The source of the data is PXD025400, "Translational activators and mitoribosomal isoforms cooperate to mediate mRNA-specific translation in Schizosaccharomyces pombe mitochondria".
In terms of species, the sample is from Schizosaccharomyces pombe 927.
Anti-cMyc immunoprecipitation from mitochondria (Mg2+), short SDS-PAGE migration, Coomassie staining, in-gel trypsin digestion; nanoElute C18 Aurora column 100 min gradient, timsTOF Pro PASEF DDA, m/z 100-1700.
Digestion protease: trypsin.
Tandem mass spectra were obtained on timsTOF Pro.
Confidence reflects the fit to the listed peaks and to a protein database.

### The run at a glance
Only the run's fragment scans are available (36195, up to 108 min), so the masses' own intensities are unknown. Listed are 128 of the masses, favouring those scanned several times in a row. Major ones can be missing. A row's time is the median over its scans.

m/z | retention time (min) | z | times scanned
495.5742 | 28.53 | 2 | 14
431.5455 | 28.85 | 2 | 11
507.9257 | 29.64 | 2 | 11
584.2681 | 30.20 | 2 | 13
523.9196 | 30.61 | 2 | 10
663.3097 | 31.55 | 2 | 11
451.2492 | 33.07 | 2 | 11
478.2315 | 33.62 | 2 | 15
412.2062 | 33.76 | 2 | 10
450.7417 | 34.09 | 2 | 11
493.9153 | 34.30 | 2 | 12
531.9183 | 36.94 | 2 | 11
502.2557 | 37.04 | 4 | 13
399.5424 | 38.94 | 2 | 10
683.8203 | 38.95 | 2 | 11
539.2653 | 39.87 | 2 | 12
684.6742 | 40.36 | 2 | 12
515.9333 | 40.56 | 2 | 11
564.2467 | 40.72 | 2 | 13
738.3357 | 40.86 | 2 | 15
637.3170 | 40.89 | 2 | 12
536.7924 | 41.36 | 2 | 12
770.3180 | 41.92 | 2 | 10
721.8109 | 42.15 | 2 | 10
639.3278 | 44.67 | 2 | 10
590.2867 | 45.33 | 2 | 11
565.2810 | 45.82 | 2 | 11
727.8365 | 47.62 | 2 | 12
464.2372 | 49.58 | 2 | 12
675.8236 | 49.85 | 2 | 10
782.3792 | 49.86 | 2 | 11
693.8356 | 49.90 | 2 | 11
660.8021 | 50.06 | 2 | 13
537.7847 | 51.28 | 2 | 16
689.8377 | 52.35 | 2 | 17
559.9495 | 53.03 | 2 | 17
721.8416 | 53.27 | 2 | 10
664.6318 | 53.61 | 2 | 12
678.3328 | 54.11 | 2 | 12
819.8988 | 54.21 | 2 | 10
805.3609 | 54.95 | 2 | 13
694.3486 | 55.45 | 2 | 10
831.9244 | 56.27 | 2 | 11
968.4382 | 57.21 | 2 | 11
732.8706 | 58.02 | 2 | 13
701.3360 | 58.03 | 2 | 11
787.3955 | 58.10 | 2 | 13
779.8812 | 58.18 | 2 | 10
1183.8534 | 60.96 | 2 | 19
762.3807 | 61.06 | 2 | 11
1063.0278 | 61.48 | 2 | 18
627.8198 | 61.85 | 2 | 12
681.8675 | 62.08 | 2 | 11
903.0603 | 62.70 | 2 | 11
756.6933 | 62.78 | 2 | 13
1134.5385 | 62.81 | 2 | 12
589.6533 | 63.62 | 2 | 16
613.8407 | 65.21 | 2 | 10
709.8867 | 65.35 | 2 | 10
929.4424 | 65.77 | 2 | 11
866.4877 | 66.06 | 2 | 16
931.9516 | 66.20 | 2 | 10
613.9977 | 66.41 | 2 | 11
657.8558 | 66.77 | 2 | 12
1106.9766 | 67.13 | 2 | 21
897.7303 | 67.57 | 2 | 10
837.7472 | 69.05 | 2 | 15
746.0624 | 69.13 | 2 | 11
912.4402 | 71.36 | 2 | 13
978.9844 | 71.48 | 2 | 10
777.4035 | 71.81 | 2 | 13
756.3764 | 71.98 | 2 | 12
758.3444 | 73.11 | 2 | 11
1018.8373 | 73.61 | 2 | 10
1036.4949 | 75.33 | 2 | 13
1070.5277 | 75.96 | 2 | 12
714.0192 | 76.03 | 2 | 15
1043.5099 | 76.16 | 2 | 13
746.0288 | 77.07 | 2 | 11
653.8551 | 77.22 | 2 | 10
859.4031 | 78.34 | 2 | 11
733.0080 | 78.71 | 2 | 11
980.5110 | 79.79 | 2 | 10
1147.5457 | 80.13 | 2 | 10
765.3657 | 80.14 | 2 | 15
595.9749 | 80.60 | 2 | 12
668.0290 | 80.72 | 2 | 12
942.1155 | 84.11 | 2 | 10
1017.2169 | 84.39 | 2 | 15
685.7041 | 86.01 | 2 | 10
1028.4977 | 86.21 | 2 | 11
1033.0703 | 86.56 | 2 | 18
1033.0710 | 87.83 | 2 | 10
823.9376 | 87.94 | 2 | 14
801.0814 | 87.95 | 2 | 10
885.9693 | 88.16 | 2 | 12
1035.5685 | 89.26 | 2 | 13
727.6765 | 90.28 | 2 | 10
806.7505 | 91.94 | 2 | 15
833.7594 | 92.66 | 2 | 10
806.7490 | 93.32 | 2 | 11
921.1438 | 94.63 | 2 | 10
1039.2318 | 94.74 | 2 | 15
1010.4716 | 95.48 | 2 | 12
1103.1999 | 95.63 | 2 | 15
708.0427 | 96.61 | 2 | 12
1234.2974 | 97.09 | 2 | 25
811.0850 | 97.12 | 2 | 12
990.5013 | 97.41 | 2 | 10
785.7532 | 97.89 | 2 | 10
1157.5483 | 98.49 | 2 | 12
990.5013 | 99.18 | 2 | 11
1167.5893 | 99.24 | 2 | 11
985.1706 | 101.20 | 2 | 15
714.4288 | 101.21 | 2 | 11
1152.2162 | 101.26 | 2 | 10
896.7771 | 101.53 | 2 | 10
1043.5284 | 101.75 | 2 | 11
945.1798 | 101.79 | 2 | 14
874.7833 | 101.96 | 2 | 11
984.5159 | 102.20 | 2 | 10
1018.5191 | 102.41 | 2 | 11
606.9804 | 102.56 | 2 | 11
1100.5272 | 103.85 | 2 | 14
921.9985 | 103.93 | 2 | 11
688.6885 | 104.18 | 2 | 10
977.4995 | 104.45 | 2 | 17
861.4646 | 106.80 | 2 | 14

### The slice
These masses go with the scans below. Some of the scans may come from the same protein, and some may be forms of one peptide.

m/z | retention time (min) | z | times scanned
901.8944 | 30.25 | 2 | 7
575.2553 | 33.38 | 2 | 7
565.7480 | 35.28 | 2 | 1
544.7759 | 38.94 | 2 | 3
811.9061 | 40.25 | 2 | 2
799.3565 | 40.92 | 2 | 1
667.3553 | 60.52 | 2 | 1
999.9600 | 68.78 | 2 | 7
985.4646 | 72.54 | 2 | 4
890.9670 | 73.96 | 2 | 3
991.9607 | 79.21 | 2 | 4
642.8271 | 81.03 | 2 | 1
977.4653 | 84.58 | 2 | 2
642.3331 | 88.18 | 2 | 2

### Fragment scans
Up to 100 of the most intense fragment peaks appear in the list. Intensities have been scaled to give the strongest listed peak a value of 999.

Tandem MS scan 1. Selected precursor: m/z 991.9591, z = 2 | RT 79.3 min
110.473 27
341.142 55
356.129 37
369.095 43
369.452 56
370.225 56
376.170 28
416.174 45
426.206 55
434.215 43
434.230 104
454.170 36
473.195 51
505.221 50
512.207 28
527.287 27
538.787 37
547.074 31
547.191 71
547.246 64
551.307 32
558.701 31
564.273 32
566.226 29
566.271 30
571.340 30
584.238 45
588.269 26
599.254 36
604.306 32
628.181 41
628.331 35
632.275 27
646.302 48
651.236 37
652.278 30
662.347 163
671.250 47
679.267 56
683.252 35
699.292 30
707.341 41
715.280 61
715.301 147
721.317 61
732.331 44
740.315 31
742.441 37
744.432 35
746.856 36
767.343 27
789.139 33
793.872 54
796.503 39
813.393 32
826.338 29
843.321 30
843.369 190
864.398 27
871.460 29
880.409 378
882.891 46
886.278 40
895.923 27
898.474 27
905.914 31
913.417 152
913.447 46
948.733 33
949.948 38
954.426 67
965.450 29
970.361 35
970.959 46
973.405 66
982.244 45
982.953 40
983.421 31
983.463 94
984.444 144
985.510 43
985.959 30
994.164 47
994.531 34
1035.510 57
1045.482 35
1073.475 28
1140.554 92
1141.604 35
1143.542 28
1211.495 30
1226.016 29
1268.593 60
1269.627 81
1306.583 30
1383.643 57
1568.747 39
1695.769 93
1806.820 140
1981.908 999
Rank 1: SAQEGQNQFLSMVESEAK
Probability correct: 90%
Source protein: Uncharacterized protein C1235.01 (SPCC1235.01, O59779)
Annotated peaks: b4 = 416.174; y4 = 434.230; b5 = 473.195; b6-NH3 = 584.238; y6 = 662.347; b7 = 715.301; y13-H2O^2+ = 746.856; b8-NH3 = 826.338; b8 = 843.369; y8 = 880.409; b9-NH3 = 973.405; precursor-H2O^2+ = 982.953; precursor-NH3^2+ = 983.463; y10 = 1140.554; y16-H2O = 1806.820

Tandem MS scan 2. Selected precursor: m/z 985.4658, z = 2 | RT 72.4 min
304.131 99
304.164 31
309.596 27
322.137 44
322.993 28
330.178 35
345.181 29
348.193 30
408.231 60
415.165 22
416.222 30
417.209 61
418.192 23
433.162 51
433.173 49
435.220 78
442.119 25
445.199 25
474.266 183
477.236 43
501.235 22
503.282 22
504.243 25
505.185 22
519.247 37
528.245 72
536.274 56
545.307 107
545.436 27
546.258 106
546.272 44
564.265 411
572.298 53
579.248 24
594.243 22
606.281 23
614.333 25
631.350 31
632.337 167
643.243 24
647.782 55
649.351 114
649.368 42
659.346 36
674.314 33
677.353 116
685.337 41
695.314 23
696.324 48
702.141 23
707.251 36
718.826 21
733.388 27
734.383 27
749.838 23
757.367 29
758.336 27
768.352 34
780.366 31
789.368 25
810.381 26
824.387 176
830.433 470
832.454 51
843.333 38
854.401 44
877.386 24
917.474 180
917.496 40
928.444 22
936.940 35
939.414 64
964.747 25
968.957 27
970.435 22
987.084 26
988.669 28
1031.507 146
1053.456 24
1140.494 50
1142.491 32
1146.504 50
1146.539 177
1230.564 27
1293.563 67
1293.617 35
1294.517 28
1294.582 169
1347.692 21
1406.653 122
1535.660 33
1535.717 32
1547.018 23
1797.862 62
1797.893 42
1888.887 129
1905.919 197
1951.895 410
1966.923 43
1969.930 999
Rank 1: SSFLEIM[Oxidation]DNSPTSAGLER
Probability correct: 99%
Source protein: Serine palmitoyltransferase 2 (lcb2, Q09925)
Annotated peaks: b3-H2O = 304.131; y2 = 304.164; b3 = 322.137; internal SFL = 348.193; b4-H2O = 417.209; b4 = 435.220; y4 = 474.266; internal SFLE = 477.236; a5 = 536.274; y5 = 545.307; b5-H2O = 546.258; b5 = 564.265; y6-H2O = 614.333; y6 = 632.337; b6-H2O = 659.346; b6 = 677.353; y13-NH3^2+ = 695.314; y7 = 733.388; y14^2+ = 768.352; b7 = 824.387; y8 = 830.433; y9 = 917.474; b8 = 939.414; y10 = 1031.507; b9 = 1053.456; b10 = 1140.494; y11 = 1146.539; y12 = 1293.563; y13 = 1406.653; b15-H2O = 1535.660; y14 = 1535.717; precursor = 1969.930

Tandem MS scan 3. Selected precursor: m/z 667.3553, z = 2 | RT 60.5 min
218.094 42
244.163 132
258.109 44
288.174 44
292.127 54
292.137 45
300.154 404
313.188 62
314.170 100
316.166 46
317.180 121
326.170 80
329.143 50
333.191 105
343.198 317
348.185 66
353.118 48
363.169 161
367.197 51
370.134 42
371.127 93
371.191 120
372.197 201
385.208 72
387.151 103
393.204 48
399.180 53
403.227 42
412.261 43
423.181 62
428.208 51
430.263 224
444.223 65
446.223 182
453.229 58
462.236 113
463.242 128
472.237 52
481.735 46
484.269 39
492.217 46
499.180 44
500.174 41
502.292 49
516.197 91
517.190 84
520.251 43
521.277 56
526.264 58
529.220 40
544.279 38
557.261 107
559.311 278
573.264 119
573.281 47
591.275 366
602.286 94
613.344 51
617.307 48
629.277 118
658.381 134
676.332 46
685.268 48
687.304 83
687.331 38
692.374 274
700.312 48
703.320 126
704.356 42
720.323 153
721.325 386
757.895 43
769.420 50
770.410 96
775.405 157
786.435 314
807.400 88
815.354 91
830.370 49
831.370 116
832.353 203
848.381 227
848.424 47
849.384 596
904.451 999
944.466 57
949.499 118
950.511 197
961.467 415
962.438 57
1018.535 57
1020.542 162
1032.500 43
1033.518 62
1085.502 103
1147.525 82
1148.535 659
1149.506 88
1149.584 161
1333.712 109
Rank 1: LAEAYQVLSDPK
Probability correct: 99%
Source protein: Uncharacterized J domain-containing protein C3E7.11c (SPBC3E7.11c, O59731)
Annotated peaks: y2 = 244.163; b3 = 314.170; b4-H2O = 367.197; b4 = 385.208; y4-H2O = 428.208; y4 = 446.223; y5 = 559.311; y6 = 658.381; b6 = 676.332; y7-NH3 = 769.420; b7 = 775.405; y7 = 786.435; y8 = 949.499; y9 = 1020.542; y10 = 1149.584
Another precursor seems to contribute: AIDAIQEEEWK/2 at m/z 666.33, with b3 = 300.154; y2 = 333.191; b4 = 371.191; y3 = 462.236; y4 = 591.275; y5 = 720.323; y6 = 848.381; y7 = 961.467; y8 = 1032.500; y9 = 1147.525

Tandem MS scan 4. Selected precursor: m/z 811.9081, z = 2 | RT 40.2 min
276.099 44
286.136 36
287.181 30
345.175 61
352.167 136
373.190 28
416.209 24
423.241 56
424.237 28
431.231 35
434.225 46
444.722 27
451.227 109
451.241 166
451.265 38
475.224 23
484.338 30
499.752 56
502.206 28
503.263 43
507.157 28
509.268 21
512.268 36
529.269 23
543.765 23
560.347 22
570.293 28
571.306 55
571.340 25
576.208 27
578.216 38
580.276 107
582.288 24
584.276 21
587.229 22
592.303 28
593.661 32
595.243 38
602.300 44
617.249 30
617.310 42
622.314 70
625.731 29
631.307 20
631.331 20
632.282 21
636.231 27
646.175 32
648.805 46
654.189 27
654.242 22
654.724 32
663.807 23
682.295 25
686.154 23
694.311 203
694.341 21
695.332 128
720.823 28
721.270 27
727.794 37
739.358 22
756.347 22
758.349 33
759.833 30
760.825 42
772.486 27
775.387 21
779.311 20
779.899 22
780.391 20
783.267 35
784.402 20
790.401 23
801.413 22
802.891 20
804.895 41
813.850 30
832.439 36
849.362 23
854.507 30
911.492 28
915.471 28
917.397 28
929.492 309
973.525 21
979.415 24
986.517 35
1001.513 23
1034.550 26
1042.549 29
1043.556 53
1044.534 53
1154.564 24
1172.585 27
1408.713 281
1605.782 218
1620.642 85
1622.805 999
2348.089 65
Rank 1: VDHVENPPLSTESAK
Probability correct: 99%
Source protein: Serine palmitoyltransferase 2 (lcb2, Q09925)
Annotated peaks: b3 = 352.167; y4-H2O = 416.209; a4 = 423.241; y4 = 434.225; b8^2+ = 444.722; b4 = 451.227; b5 = 580.276; y6 = 622.314; b6 = 694.311; b13-H2O^2+ = 694.341; precursor-H2O^2+ = 802.891; y8 = 832.439; y9-H2O = 911.492; y9 = 929.492; b9 = 1001.513; y10 = 1043.556; y11-H2O = 1154.564; y11 = 1172.585; y13 = 1408.713; precursor = 1622.805

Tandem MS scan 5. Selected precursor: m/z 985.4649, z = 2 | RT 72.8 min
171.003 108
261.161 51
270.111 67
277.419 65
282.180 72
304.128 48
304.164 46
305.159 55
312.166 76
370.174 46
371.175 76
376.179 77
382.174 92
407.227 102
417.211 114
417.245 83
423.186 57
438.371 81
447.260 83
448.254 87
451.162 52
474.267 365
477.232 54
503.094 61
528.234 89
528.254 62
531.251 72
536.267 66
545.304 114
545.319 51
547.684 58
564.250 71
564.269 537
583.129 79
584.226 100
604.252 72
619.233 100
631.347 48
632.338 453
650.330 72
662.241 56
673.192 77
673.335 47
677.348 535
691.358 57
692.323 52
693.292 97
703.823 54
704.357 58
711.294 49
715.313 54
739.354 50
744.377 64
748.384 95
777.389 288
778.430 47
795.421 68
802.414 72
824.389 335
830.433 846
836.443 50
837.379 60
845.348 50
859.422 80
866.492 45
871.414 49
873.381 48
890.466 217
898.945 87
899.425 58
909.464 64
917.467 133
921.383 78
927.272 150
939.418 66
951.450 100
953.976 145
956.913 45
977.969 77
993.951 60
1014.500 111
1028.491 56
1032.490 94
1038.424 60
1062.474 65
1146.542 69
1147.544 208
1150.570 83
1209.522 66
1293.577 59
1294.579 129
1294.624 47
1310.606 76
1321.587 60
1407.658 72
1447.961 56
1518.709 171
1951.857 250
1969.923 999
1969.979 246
Same precursor as scan 2 and at about the same time. Shared peaks include that scan's y2, y4, y5, y6, y8, y9, y11 and y12.
Rank 1: SSFLEIM[Oxidation]DNSPTSAGLER
Probability correct: 99%
Source protein: Serine palmitoyltransferase 2 (lcb2, Q09925)
Annotated peaks: b3-H2O = 304.128; y2 = 304.164; b4-H2O = 417.211; y3 = 417.245; y4 = 474.267; internal SFLE = 477.232; y5 = 545.304; b5 = 564.269; y6 = 632.338; b6 = 677.348; y13^2+ = 703.823; b7 = 824.389; y8 = 830.433; y9 = 917.467; b8 = 939.418; y10-NH3 = 1014.500; y11 = 1146.542; y12 = 1293.577; b12-NH3 = 1321.587; precursor = 1969.923

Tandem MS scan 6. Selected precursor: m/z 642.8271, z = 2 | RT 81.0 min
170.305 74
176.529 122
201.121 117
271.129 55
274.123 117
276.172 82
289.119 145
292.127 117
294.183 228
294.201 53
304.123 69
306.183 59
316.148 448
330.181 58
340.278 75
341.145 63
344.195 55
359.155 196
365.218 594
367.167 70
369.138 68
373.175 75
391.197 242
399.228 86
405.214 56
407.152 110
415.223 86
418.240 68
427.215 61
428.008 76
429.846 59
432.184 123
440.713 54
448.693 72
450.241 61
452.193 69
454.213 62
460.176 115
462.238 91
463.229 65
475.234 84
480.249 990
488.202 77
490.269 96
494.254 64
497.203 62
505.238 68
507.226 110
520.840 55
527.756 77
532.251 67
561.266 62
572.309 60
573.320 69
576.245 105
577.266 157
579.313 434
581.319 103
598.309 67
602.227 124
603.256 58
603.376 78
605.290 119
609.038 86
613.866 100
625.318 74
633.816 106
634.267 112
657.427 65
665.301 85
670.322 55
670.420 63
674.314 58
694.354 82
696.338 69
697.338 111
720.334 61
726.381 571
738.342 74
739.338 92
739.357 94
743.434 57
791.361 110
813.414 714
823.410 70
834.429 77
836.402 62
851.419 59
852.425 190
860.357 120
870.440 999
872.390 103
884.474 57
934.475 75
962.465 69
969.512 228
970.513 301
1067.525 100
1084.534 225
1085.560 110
Rank 1: SLDVGSFVN[Deamidated]AFK
Probability correct: 99%
Source protein: Uncharacterized protein C1235.01 (SPCC1235.01, O59779)
Annotated peaks: b2 = 201.121; y2-H2O = 276.172; internal GSF = 292.127; y2 = 294.183; b3 = 316.148; internal DVGS = 359.155; y3 = 365.218; internal VGSF = 391.197; b4 = 415.223; y8-NH3^2+ = 427.215; y4-H2O = 462.238; y4 = 480.249; y5 = 579.313; precursor-H2O^2+ = 633.816; y6 = 726.381; y7 = 813.414; y8-H2O = 852.425; y8 = 870.440; y9 = 969.512; y10-NH3 = 1067.525; y10 = 1084.534

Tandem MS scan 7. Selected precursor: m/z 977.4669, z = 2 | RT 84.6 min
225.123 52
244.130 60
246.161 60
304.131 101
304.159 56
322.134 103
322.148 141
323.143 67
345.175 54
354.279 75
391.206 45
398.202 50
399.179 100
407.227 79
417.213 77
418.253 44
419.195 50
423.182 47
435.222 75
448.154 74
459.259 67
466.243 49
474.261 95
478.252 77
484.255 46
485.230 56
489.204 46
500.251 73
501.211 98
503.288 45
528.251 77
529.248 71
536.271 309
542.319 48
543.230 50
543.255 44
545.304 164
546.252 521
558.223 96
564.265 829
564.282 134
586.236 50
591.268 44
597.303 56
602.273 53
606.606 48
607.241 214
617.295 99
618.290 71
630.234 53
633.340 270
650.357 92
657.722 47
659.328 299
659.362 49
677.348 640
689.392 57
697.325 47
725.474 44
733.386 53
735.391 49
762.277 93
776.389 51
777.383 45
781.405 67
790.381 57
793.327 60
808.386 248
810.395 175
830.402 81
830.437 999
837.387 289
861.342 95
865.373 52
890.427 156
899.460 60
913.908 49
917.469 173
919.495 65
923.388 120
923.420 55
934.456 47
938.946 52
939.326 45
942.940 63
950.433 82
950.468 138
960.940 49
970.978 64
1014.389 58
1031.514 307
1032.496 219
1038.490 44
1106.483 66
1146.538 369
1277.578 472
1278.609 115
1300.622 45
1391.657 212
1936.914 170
Relative to scan 5, this peptide measures about 16.00 Da lighter. Shared peaks include that scan's b5, b6, y2, y4, y5, y8, y9 and y11. Shifted by that mass: that scan's b7 to 808.386, b8 to 923.420, y12 to 1277.578.
Rank 1: SSFLEIMDNSPTSAGLER
Probability correct: 99%
Source protein: Serine palmitoyltransferase 2 (lcb2, Q09925)
Annotated peaks: b3-H2O = 304.131; y2 = 304.159; b3 = 322.134; a4 = 407.227; b4-H2O = 417.213; b4 = 435.222; y4 = 474.261; internal EIMD = 489.204; internal FLEI = 503.288; a5 = 536.271; y5 = 545.304; b5-H2O = 546.252; b5 = 564.265; b6-H2O = 659.328; b6 = 677.348; y7 = 733.386; b7-H2O = 790.381; b7 = 808.386; y8 = 830.437; y16^2+ = 890.427; y9-H2O = 899.460; y9 = 917.469; b8 = 923.420; y10 = 1031.514; b10-H2O = 1106.483; y11 = 1146.538; y12 = 1277.578

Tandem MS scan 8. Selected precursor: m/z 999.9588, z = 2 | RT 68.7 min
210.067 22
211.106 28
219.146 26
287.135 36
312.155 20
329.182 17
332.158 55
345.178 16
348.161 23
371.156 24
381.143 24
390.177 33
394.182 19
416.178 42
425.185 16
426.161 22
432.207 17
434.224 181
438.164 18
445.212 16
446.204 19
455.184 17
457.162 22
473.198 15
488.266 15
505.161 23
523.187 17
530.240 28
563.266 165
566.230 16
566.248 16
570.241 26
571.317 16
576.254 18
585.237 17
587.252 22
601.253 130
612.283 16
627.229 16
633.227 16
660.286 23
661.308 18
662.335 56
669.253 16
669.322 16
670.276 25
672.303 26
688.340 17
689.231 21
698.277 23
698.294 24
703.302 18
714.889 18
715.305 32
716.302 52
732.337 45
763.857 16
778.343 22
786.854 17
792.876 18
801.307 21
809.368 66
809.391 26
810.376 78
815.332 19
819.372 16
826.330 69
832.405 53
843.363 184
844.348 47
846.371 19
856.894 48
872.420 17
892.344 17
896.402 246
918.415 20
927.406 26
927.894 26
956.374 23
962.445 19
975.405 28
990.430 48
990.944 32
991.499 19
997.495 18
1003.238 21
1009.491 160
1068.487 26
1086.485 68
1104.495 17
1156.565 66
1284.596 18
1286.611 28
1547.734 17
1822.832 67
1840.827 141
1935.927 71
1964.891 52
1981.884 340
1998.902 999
Against scan 1, this peptide measures about 16.00 Da heavier. Recurring here: that scan's b4, b5, b7, b8, y4 and y6. Shifted by that mass: that scan's y8 to 896.402, y10 to 1156.565.
Rank 1: SAQEGQNQFLSM[Oxidation]VESEAK
Probability correct: 99%
Source protein: Uncharacterized protein C1235.01 (SPCC1235.01, O59779)
Annotated peaks: b3 = 287.135; y3-H2O = 329.182; internal LSM[Oxidation] = 348.161; internal NQF = 390.177; b4 = 416.178; y4 = 434.224; b5-H2O = 455.184; b5 = 473.198; y5 = 563.266; b6 = 601.253; y6 = 662.335; b7-NH3 = 698.277; b7 = 715.305; y13^2+ = 763.857; y7 = 809.368; b8-NH3 = 826.330; y8-CH4SO = 832.405; b8 = 843.363; y15^2+ = 856.894; y8 = 896.402; b9 = 990.430; precursor-H2O^2+ = 990.944; y9 = 1009.491; b10-NH3 = 1086.485; y10 = 1156.565; y11 = 1284.596; y16-H2O = 1822.832; y16 = 1840.827; precursor = 1998.902

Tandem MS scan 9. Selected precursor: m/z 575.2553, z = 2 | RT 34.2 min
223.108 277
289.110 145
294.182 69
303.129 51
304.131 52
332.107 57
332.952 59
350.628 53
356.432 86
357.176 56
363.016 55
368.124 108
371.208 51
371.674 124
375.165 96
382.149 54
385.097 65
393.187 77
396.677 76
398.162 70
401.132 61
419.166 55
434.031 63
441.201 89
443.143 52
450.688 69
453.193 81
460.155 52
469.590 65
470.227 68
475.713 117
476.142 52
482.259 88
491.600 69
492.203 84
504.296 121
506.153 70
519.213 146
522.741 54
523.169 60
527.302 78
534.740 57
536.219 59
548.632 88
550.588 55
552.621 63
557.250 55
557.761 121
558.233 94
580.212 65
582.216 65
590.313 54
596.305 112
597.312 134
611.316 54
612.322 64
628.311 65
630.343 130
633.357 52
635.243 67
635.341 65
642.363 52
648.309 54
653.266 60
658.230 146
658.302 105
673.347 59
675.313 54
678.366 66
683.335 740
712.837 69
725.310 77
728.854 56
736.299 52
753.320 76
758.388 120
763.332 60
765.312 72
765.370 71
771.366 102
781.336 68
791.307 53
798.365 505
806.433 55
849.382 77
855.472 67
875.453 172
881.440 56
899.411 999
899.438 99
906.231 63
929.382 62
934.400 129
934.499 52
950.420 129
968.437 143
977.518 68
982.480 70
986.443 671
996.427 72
Rank 1: YSTDSNSTFK
Probability correct: 99%
Source protein: Serine palmitoyltransferase 2 (lcb2, Q09925)
Annotated peaks: a2 = 223.108; y2 = 294.182; internal NST = 303.129; y8-H2O^2+ = 441.201; y4 = 482.259; y5 = 596.305; y6 = 683.335; y7-NH3 = 781.336; y7 = 798.365; y8 = 899.411; y9-H2O = 968.437; y9 = 986.443

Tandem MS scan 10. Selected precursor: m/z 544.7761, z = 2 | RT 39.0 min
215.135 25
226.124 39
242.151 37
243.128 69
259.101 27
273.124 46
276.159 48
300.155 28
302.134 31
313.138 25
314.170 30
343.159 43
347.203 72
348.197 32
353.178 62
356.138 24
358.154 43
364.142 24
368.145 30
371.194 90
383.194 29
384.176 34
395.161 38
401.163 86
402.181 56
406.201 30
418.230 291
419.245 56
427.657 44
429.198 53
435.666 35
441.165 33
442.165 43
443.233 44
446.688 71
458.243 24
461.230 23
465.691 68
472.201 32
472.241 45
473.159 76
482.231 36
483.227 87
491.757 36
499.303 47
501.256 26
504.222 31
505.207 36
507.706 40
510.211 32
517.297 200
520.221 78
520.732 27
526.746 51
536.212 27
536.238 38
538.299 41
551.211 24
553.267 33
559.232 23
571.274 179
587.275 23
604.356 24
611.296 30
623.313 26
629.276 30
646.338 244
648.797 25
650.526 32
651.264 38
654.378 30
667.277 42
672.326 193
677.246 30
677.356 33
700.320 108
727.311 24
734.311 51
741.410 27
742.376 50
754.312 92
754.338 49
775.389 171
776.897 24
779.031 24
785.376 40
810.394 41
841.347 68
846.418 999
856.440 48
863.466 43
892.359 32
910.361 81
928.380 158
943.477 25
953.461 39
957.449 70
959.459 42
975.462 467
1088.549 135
Rank 1: LEAEEVAAEK
Probability correct: 99%
Source protein: Serine palmitoyltransferase 2 (lcb2, Q09925)
Annotated peaks: a2 = 215.135; internal VAA = 242.151; y2 = 276.159; internal EVA = 300.155; b3 = 314.170; internal EVAA = 371.194; y4 = 418.230; internal AEEV = 429.198; y5 = 517.297; y6 = 646.338; y7 = 775.389; y8 = 846.418; y9-H2O = 957.449; y9 = 975.462; precursor = 1088.549

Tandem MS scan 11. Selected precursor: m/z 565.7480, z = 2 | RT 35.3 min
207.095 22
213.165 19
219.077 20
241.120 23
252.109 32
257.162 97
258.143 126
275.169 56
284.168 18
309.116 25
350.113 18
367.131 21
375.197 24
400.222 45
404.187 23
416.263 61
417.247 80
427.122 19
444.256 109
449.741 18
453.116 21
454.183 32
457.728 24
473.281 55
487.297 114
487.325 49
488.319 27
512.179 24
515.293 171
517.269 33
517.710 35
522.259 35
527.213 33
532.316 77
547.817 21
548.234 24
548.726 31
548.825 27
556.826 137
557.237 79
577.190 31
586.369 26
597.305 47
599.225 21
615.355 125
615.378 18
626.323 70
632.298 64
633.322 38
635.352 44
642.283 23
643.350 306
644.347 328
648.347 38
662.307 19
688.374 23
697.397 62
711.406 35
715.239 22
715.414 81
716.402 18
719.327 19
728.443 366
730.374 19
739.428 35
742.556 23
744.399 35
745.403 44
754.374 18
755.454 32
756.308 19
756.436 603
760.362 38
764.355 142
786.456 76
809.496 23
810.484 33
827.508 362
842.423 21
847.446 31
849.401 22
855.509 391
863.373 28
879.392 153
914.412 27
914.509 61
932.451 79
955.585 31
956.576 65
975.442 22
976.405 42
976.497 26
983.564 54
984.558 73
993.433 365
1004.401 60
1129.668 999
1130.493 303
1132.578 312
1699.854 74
Rank 1: HNDMTDLER
Probability correct: 90%
Source protein: Serine palmitoyltransferase 2 (lcb2, Q09925)
Annotated peaks: b2 = 252.109; b3-NH3 = 350.113; y3-NH3 = 400.222; y3 = 417.247; precursor-NH3^2+ = 557.237; b5 = 599.225; y5 = 633.322; y6 = 764.355; y7 = 879.392; y8-NH3 = 976.405; y8 = 993.433; precursor = 1130.493
Another precursor seems to contribute: RSTVAQLVQK/2 at m/z 565.34, with y2 = 275.169; b4 = 444.256; y4 = 487.325; b5 = 515.293; b6 = 643.350; b7 = 756.436; b8 = 855.509; b9 = 983.564

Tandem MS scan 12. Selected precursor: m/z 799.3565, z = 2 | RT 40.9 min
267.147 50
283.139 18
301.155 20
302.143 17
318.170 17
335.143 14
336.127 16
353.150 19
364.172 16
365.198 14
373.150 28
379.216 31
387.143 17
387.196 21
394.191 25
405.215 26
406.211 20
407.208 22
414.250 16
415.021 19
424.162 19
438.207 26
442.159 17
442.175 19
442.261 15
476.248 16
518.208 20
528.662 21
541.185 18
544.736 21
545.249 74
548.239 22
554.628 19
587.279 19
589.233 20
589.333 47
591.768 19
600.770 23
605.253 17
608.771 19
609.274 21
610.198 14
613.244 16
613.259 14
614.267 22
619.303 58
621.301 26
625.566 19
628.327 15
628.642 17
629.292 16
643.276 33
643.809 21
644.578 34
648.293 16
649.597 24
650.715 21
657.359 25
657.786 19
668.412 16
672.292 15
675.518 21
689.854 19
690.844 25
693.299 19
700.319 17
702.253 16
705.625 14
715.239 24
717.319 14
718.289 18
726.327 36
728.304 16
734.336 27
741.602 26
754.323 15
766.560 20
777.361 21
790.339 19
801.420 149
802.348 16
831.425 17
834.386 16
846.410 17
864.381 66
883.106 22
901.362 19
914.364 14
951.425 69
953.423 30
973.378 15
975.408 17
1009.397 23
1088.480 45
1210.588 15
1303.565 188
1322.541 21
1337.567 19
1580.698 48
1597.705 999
Rank 1: FFSQHSC[Carbamidomethyl]DLASGNK
Probability correct: 99%
Source protein: Uncharacterized protein C1235.01 (SPCC1235.01, O59779)
Annotated peaks: a2 = 267.147; y3-NH3 = 301.155; b3-H2O = 364.172; y4-H2O = 387.196; y4 = 405.215; y5 = 476.248; y10^2+ = 544.736; y6 = 589.333; y11^2+ = 608.771; y11^2+ isotope = 609.274; b5-H2O = 629.292; y12-H2O^2+ = 643.276; y13-NH3^2+ = 717.319; b6 = 734.336; precursor-H2O^2+ = 790.339; y8 = 864.381; y9 = 951.425; b8 = 1009.397; y10 = 1088.480; y12 = 1303.565; b12 = 1337.567; precursor = 1597.705

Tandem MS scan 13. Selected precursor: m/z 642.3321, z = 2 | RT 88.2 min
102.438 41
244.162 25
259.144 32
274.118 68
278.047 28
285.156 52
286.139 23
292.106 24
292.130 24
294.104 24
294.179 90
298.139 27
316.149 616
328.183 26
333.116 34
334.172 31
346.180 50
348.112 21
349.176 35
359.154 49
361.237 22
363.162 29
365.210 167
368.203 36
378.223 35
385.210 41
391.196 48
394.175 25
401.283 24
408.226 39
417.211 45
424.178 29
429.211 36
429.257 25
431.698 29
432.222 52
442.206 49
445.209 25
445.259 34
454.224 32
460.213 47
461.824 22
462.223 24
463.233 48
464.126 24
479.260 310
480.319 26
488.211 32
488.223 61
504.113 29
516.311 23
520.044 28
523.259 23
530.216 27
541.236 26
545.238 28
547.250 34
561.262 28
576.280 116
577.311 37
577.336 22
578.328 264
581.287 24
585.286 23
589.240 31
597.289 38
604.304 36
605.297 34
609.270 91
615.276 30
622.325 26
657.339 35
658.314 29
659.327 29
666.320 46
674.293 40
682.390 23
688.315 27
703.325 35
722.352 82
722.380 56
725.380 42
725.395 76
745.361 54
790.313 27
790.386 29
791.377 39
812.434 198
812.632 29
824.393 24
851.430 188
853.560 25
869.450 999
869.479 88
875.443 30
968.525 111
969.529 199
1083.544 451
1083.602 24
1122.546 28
Compared with scan 6, this peptide measures about 0.99 Da lighter. Recurring here: that scan's b3 and y2. Moved by the same mass: scan 6's y4 to 479.260, y5 to 578.328, y6 to 725.395, y7 to 812.434, y8 to 869.450.
Rank 1: SLDVGSFVNAFK
Probability correct: 99%
Source protein: Uncharacterized protein C1235.01 (SPCC1235.01, O59779)
Annotated peaks: internal GSF-H2O = 274.118; internal VNA = 285.156; internal GSF = 292.130; y2 = 294.179; b3-H2O = 298.139; b3 = 316.149; internal DVGS = 359.154; internal LDVG = 385.210; internal VGSF = 391.196; internal FVNA = 432.222; b5-H2O = 454.224; y4 = 479.260; y5 = 578.328; y6 = 725.395; y7 = 812.434; y8-H2O = 851.430; y8 = 869.450; y9 = 968.525; y10 = 1083.544

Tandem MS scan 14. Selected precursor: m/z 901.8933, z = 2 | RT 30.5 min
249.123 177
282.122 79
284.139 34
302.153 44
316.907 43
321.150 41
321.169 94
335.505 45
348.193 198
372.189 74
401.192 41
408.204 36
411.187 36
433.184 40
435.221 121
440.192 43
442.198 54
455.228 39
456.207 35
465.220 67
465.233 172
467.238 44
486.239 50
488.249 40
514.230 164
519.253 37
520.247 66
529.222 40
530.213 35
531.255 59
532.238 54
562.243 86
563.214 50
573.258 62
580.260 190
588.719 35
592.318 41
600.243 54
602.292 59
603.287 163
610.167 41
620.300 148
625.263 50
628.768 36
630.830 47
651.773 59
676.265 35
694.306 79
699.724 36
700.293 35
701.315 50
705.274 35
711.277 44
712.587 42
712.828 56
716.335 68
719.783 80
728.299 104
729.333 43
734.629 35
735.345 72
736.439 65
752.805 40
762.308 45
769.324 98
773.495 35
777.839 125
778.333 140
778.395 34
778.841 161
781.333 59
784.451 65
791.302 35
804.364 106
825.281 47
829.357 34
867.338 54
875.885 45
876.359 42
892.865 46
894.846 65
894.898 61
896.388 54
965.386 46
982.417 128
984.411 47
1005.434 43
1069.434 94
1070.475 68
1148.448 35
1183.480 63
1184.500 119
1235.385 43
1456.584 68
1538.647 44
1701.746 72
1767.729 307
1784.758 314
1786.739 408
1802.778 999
Rank 1: TFVSNANSSNSNDGSSSK
Probability correct: 99%
Source protein: Uncharacterized protein C1235.01 (SPCC1235.01, O59779)
Annotated peaks: b2 = 249.123; b3 = 348.193; internal VSNA = 372.189; y4 = 408.204; b4 = 435.221; y5 = 465.233; b5-H2O = 531.255; b5-NH3 = 532.238; y6-H2O = 562.243; y6 = 580.260; b6-H2O = 602.292; b6-NH3 = 603.287; b6 = 620.300; y14-NH3^2+ = 676.265; y7 = 694.306; b7-H2O = 716.335; y15-NH3^2+ = 719.783; y15^2+ = 728.299; y16-NH3^2+ = 769.324; y16^2+ = 777.839; y8 = 781.333; b8-NH3 = 804.364; y10-NH3 = 965.386; y10 = 982.417; b10-NH3 = 1005.434; y11 = 1069.434; y12 = 1183.480; y17 = 1701.746; precursor = 1802.778

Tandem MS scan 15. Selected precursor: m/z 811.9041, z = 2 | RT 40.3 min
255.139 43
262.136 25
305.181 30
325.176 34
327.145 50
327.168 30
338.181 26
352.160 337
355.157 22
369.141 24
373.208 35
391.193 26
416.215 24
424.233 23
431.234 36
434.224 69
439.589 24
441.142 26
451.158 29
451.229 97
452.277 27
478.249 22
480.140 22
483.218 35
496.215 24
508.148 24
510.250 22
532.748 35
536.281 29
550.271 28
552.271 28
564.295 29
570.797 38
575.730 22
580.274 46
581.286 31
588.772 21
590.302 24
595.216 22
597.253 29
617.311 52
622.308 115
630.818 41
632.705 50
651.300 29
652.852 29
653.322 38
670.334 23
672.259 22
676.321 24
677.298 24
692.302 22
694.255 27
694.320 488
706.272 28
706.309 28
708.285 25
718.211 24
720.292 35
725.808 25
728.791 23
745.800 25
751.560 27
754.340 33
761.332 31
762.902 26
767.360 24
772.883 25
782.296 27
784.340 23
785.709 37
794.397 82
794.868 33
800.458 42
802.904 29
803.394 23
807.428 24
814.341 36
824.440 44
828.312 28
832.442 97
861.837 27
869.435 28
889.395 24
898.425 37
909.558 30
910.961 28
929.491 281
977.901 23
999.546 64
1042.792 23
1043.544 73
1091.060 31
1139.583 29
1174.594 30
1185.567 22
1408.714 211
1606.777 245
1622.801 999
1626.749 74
Same precursor as scan 4 and at about the same time. The peaks in common include scan 4's b5, b6, y4, y6, y8, y9, y10 and y13.
Rank 1: VDHVENPPLSTESAK
Probability correct: 99%
Source protein: Serine palmitoyltransferase 2 (lcb2, Q09925)
Annotated peaks: y3 = 305.181; b3 = 352.160; y4-H2O = 416.215; y4 = 434.224; b4 = 451.229; b5 = 580.274; y6 = 622.308; b12-NH3^2+ = 651.300; b6-NH3 = 677.298; b6 = 694.320; precursor-H2O^2+ = 802.904; precursor-NH3^2+ = 803.394; y8 = 832.442; y9 = 929.491; y10 = 1043.544; y13 = 1408.714; precursor = 1622.801

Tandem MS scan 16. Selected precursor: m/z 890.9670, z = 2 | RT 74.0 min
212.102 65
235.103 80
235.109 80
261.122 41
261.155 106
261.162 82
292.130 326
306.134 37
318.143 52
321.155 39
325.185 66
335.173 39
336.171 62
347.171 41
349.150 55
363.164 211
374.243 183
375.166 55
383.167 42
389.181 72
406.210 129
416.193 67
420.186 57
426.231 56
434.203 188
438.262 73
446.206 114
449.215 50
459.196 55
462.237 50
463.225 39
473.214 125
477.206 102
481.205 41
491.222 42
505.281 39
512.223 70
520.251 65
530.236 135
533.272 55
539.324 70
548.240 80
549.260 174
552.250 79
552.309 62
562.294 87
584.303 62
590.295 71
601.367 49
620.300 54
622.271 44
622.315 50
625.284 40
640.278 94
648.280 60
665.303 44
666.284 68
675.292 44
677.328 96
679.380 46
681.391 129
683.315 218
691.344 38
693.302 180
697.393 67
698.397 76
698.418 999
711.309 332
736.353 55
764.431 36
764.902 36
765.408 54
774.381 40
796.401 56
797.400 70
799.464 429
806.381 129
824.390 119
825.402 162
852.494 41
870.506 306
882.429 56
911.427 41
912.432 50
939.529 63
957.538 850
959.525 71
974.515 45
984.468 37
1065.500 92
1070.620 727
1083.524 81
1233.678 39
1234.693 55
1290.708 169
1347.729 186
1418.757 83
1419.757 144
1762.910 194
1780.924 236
Rank 1: SFGAAGGYISATPNIINK
Probability correct: 99%
Source protein: Serine palmitoyltransferase 2 (lcb2, Q09925)
Annotated peaks: internal PN = 212.102; b2 = 235.109; y2 = 261.155; b3 = 292.130; internal PNI = 325.185; a4 = 335.173; internal FGAA = 347.171; internal AGGY = 349.150; b4 = 363.164; y3 = 374.243; a5 = 406.210; b5-H2O = 416.193; internal TPNI = 426.231; b5 = 434.203; b6-H2O = 473.214; b6 = 491.222; a7 = 520.251; b7-H2O = 530.236; b7 = 548.240; y5 = 601.367; y6-NH3 = 681.391; a8 = 683.315; b8-H2O = 693.302; y6 = 698.418; b8 = 711.309; y16-H2O^2+ = 764.902; y16-NH3^2+ = 765.408; a9 = 796.401; y7 = 799.464; b9-H2O = 806.381; b9 = 824.390; y8-H2O = 852.494; y8 = 870.506; b10 = 911.427; y9-H2O = 939.529; y9 = 957.538; b12-H2O = 1065.500; y10 = 1070.620; b12 = 1083.524; y11 = 1233.678; y12 = 1290.708; y13 = 1347.729; y14 = 1418.757; y14 isotope = 1419.757; precursor = 1780.924

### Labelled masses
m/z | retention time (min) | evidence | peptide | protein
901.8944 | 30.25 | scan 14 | TFVSNANSSNSNDGSSSK | SPCC1235.01
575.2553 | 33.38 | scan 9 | YSTDSNSTFK | lcb2
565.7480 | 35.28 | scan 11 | HNDMTDLER | lcb2
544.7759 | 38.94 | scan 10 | LEAEEVAAEK | lcb2
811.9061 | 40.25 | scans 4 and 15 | VDHVENPPLSTESAK | lcb2
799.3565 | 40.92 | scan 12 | FFSQHSC[Carbamidomethyl]DLASGNK | SPCC1235.01
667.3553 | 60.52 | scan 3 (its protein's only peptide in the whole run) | LAEAYQVLSDPK | SPBC3E7.11c (rests on one peptide)
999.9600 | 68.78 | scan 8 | SAQEGQNQFLSM[Oxidation]VESEAK | SPCC1235.01
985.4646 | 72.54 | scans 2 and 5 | SSFLEIM[Oxidation]DNSPTSAGLER | lcb2
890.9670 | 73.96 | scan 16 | SFGAAGGYISATPNIINK | lcb2
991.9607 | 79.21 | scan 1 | SAQEGQNQFLSMVESEAK | SPCC1235.01
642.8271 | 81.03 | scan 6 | SLDVGSFVN[Deamidated]AFK | SPCC1235.01
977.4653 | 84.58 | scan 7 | SSFLEIMDNSPTSAGLER | lcb2
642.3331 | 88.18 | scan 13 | SLDVGSFVNAFK | SPCC1235.01

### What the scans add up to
- Scans 1, 6, 8, 12, 13 and 14: 4 peptides of Uncharacterized protein C1235.01 (SPCC1235.01, O59779). These scans cover residues 344-373 and 407-438 of its 658 residues.
- Scans 2, 4, 5, 7, 9, 10, 11, 15 and 16: 6 peptides of Serine palmitoyltransferase 2 (lcb2, Q09925). These scans cover residues 26-50, 172-181, 301-309, 399-416 and 440-457 of its 603 residues.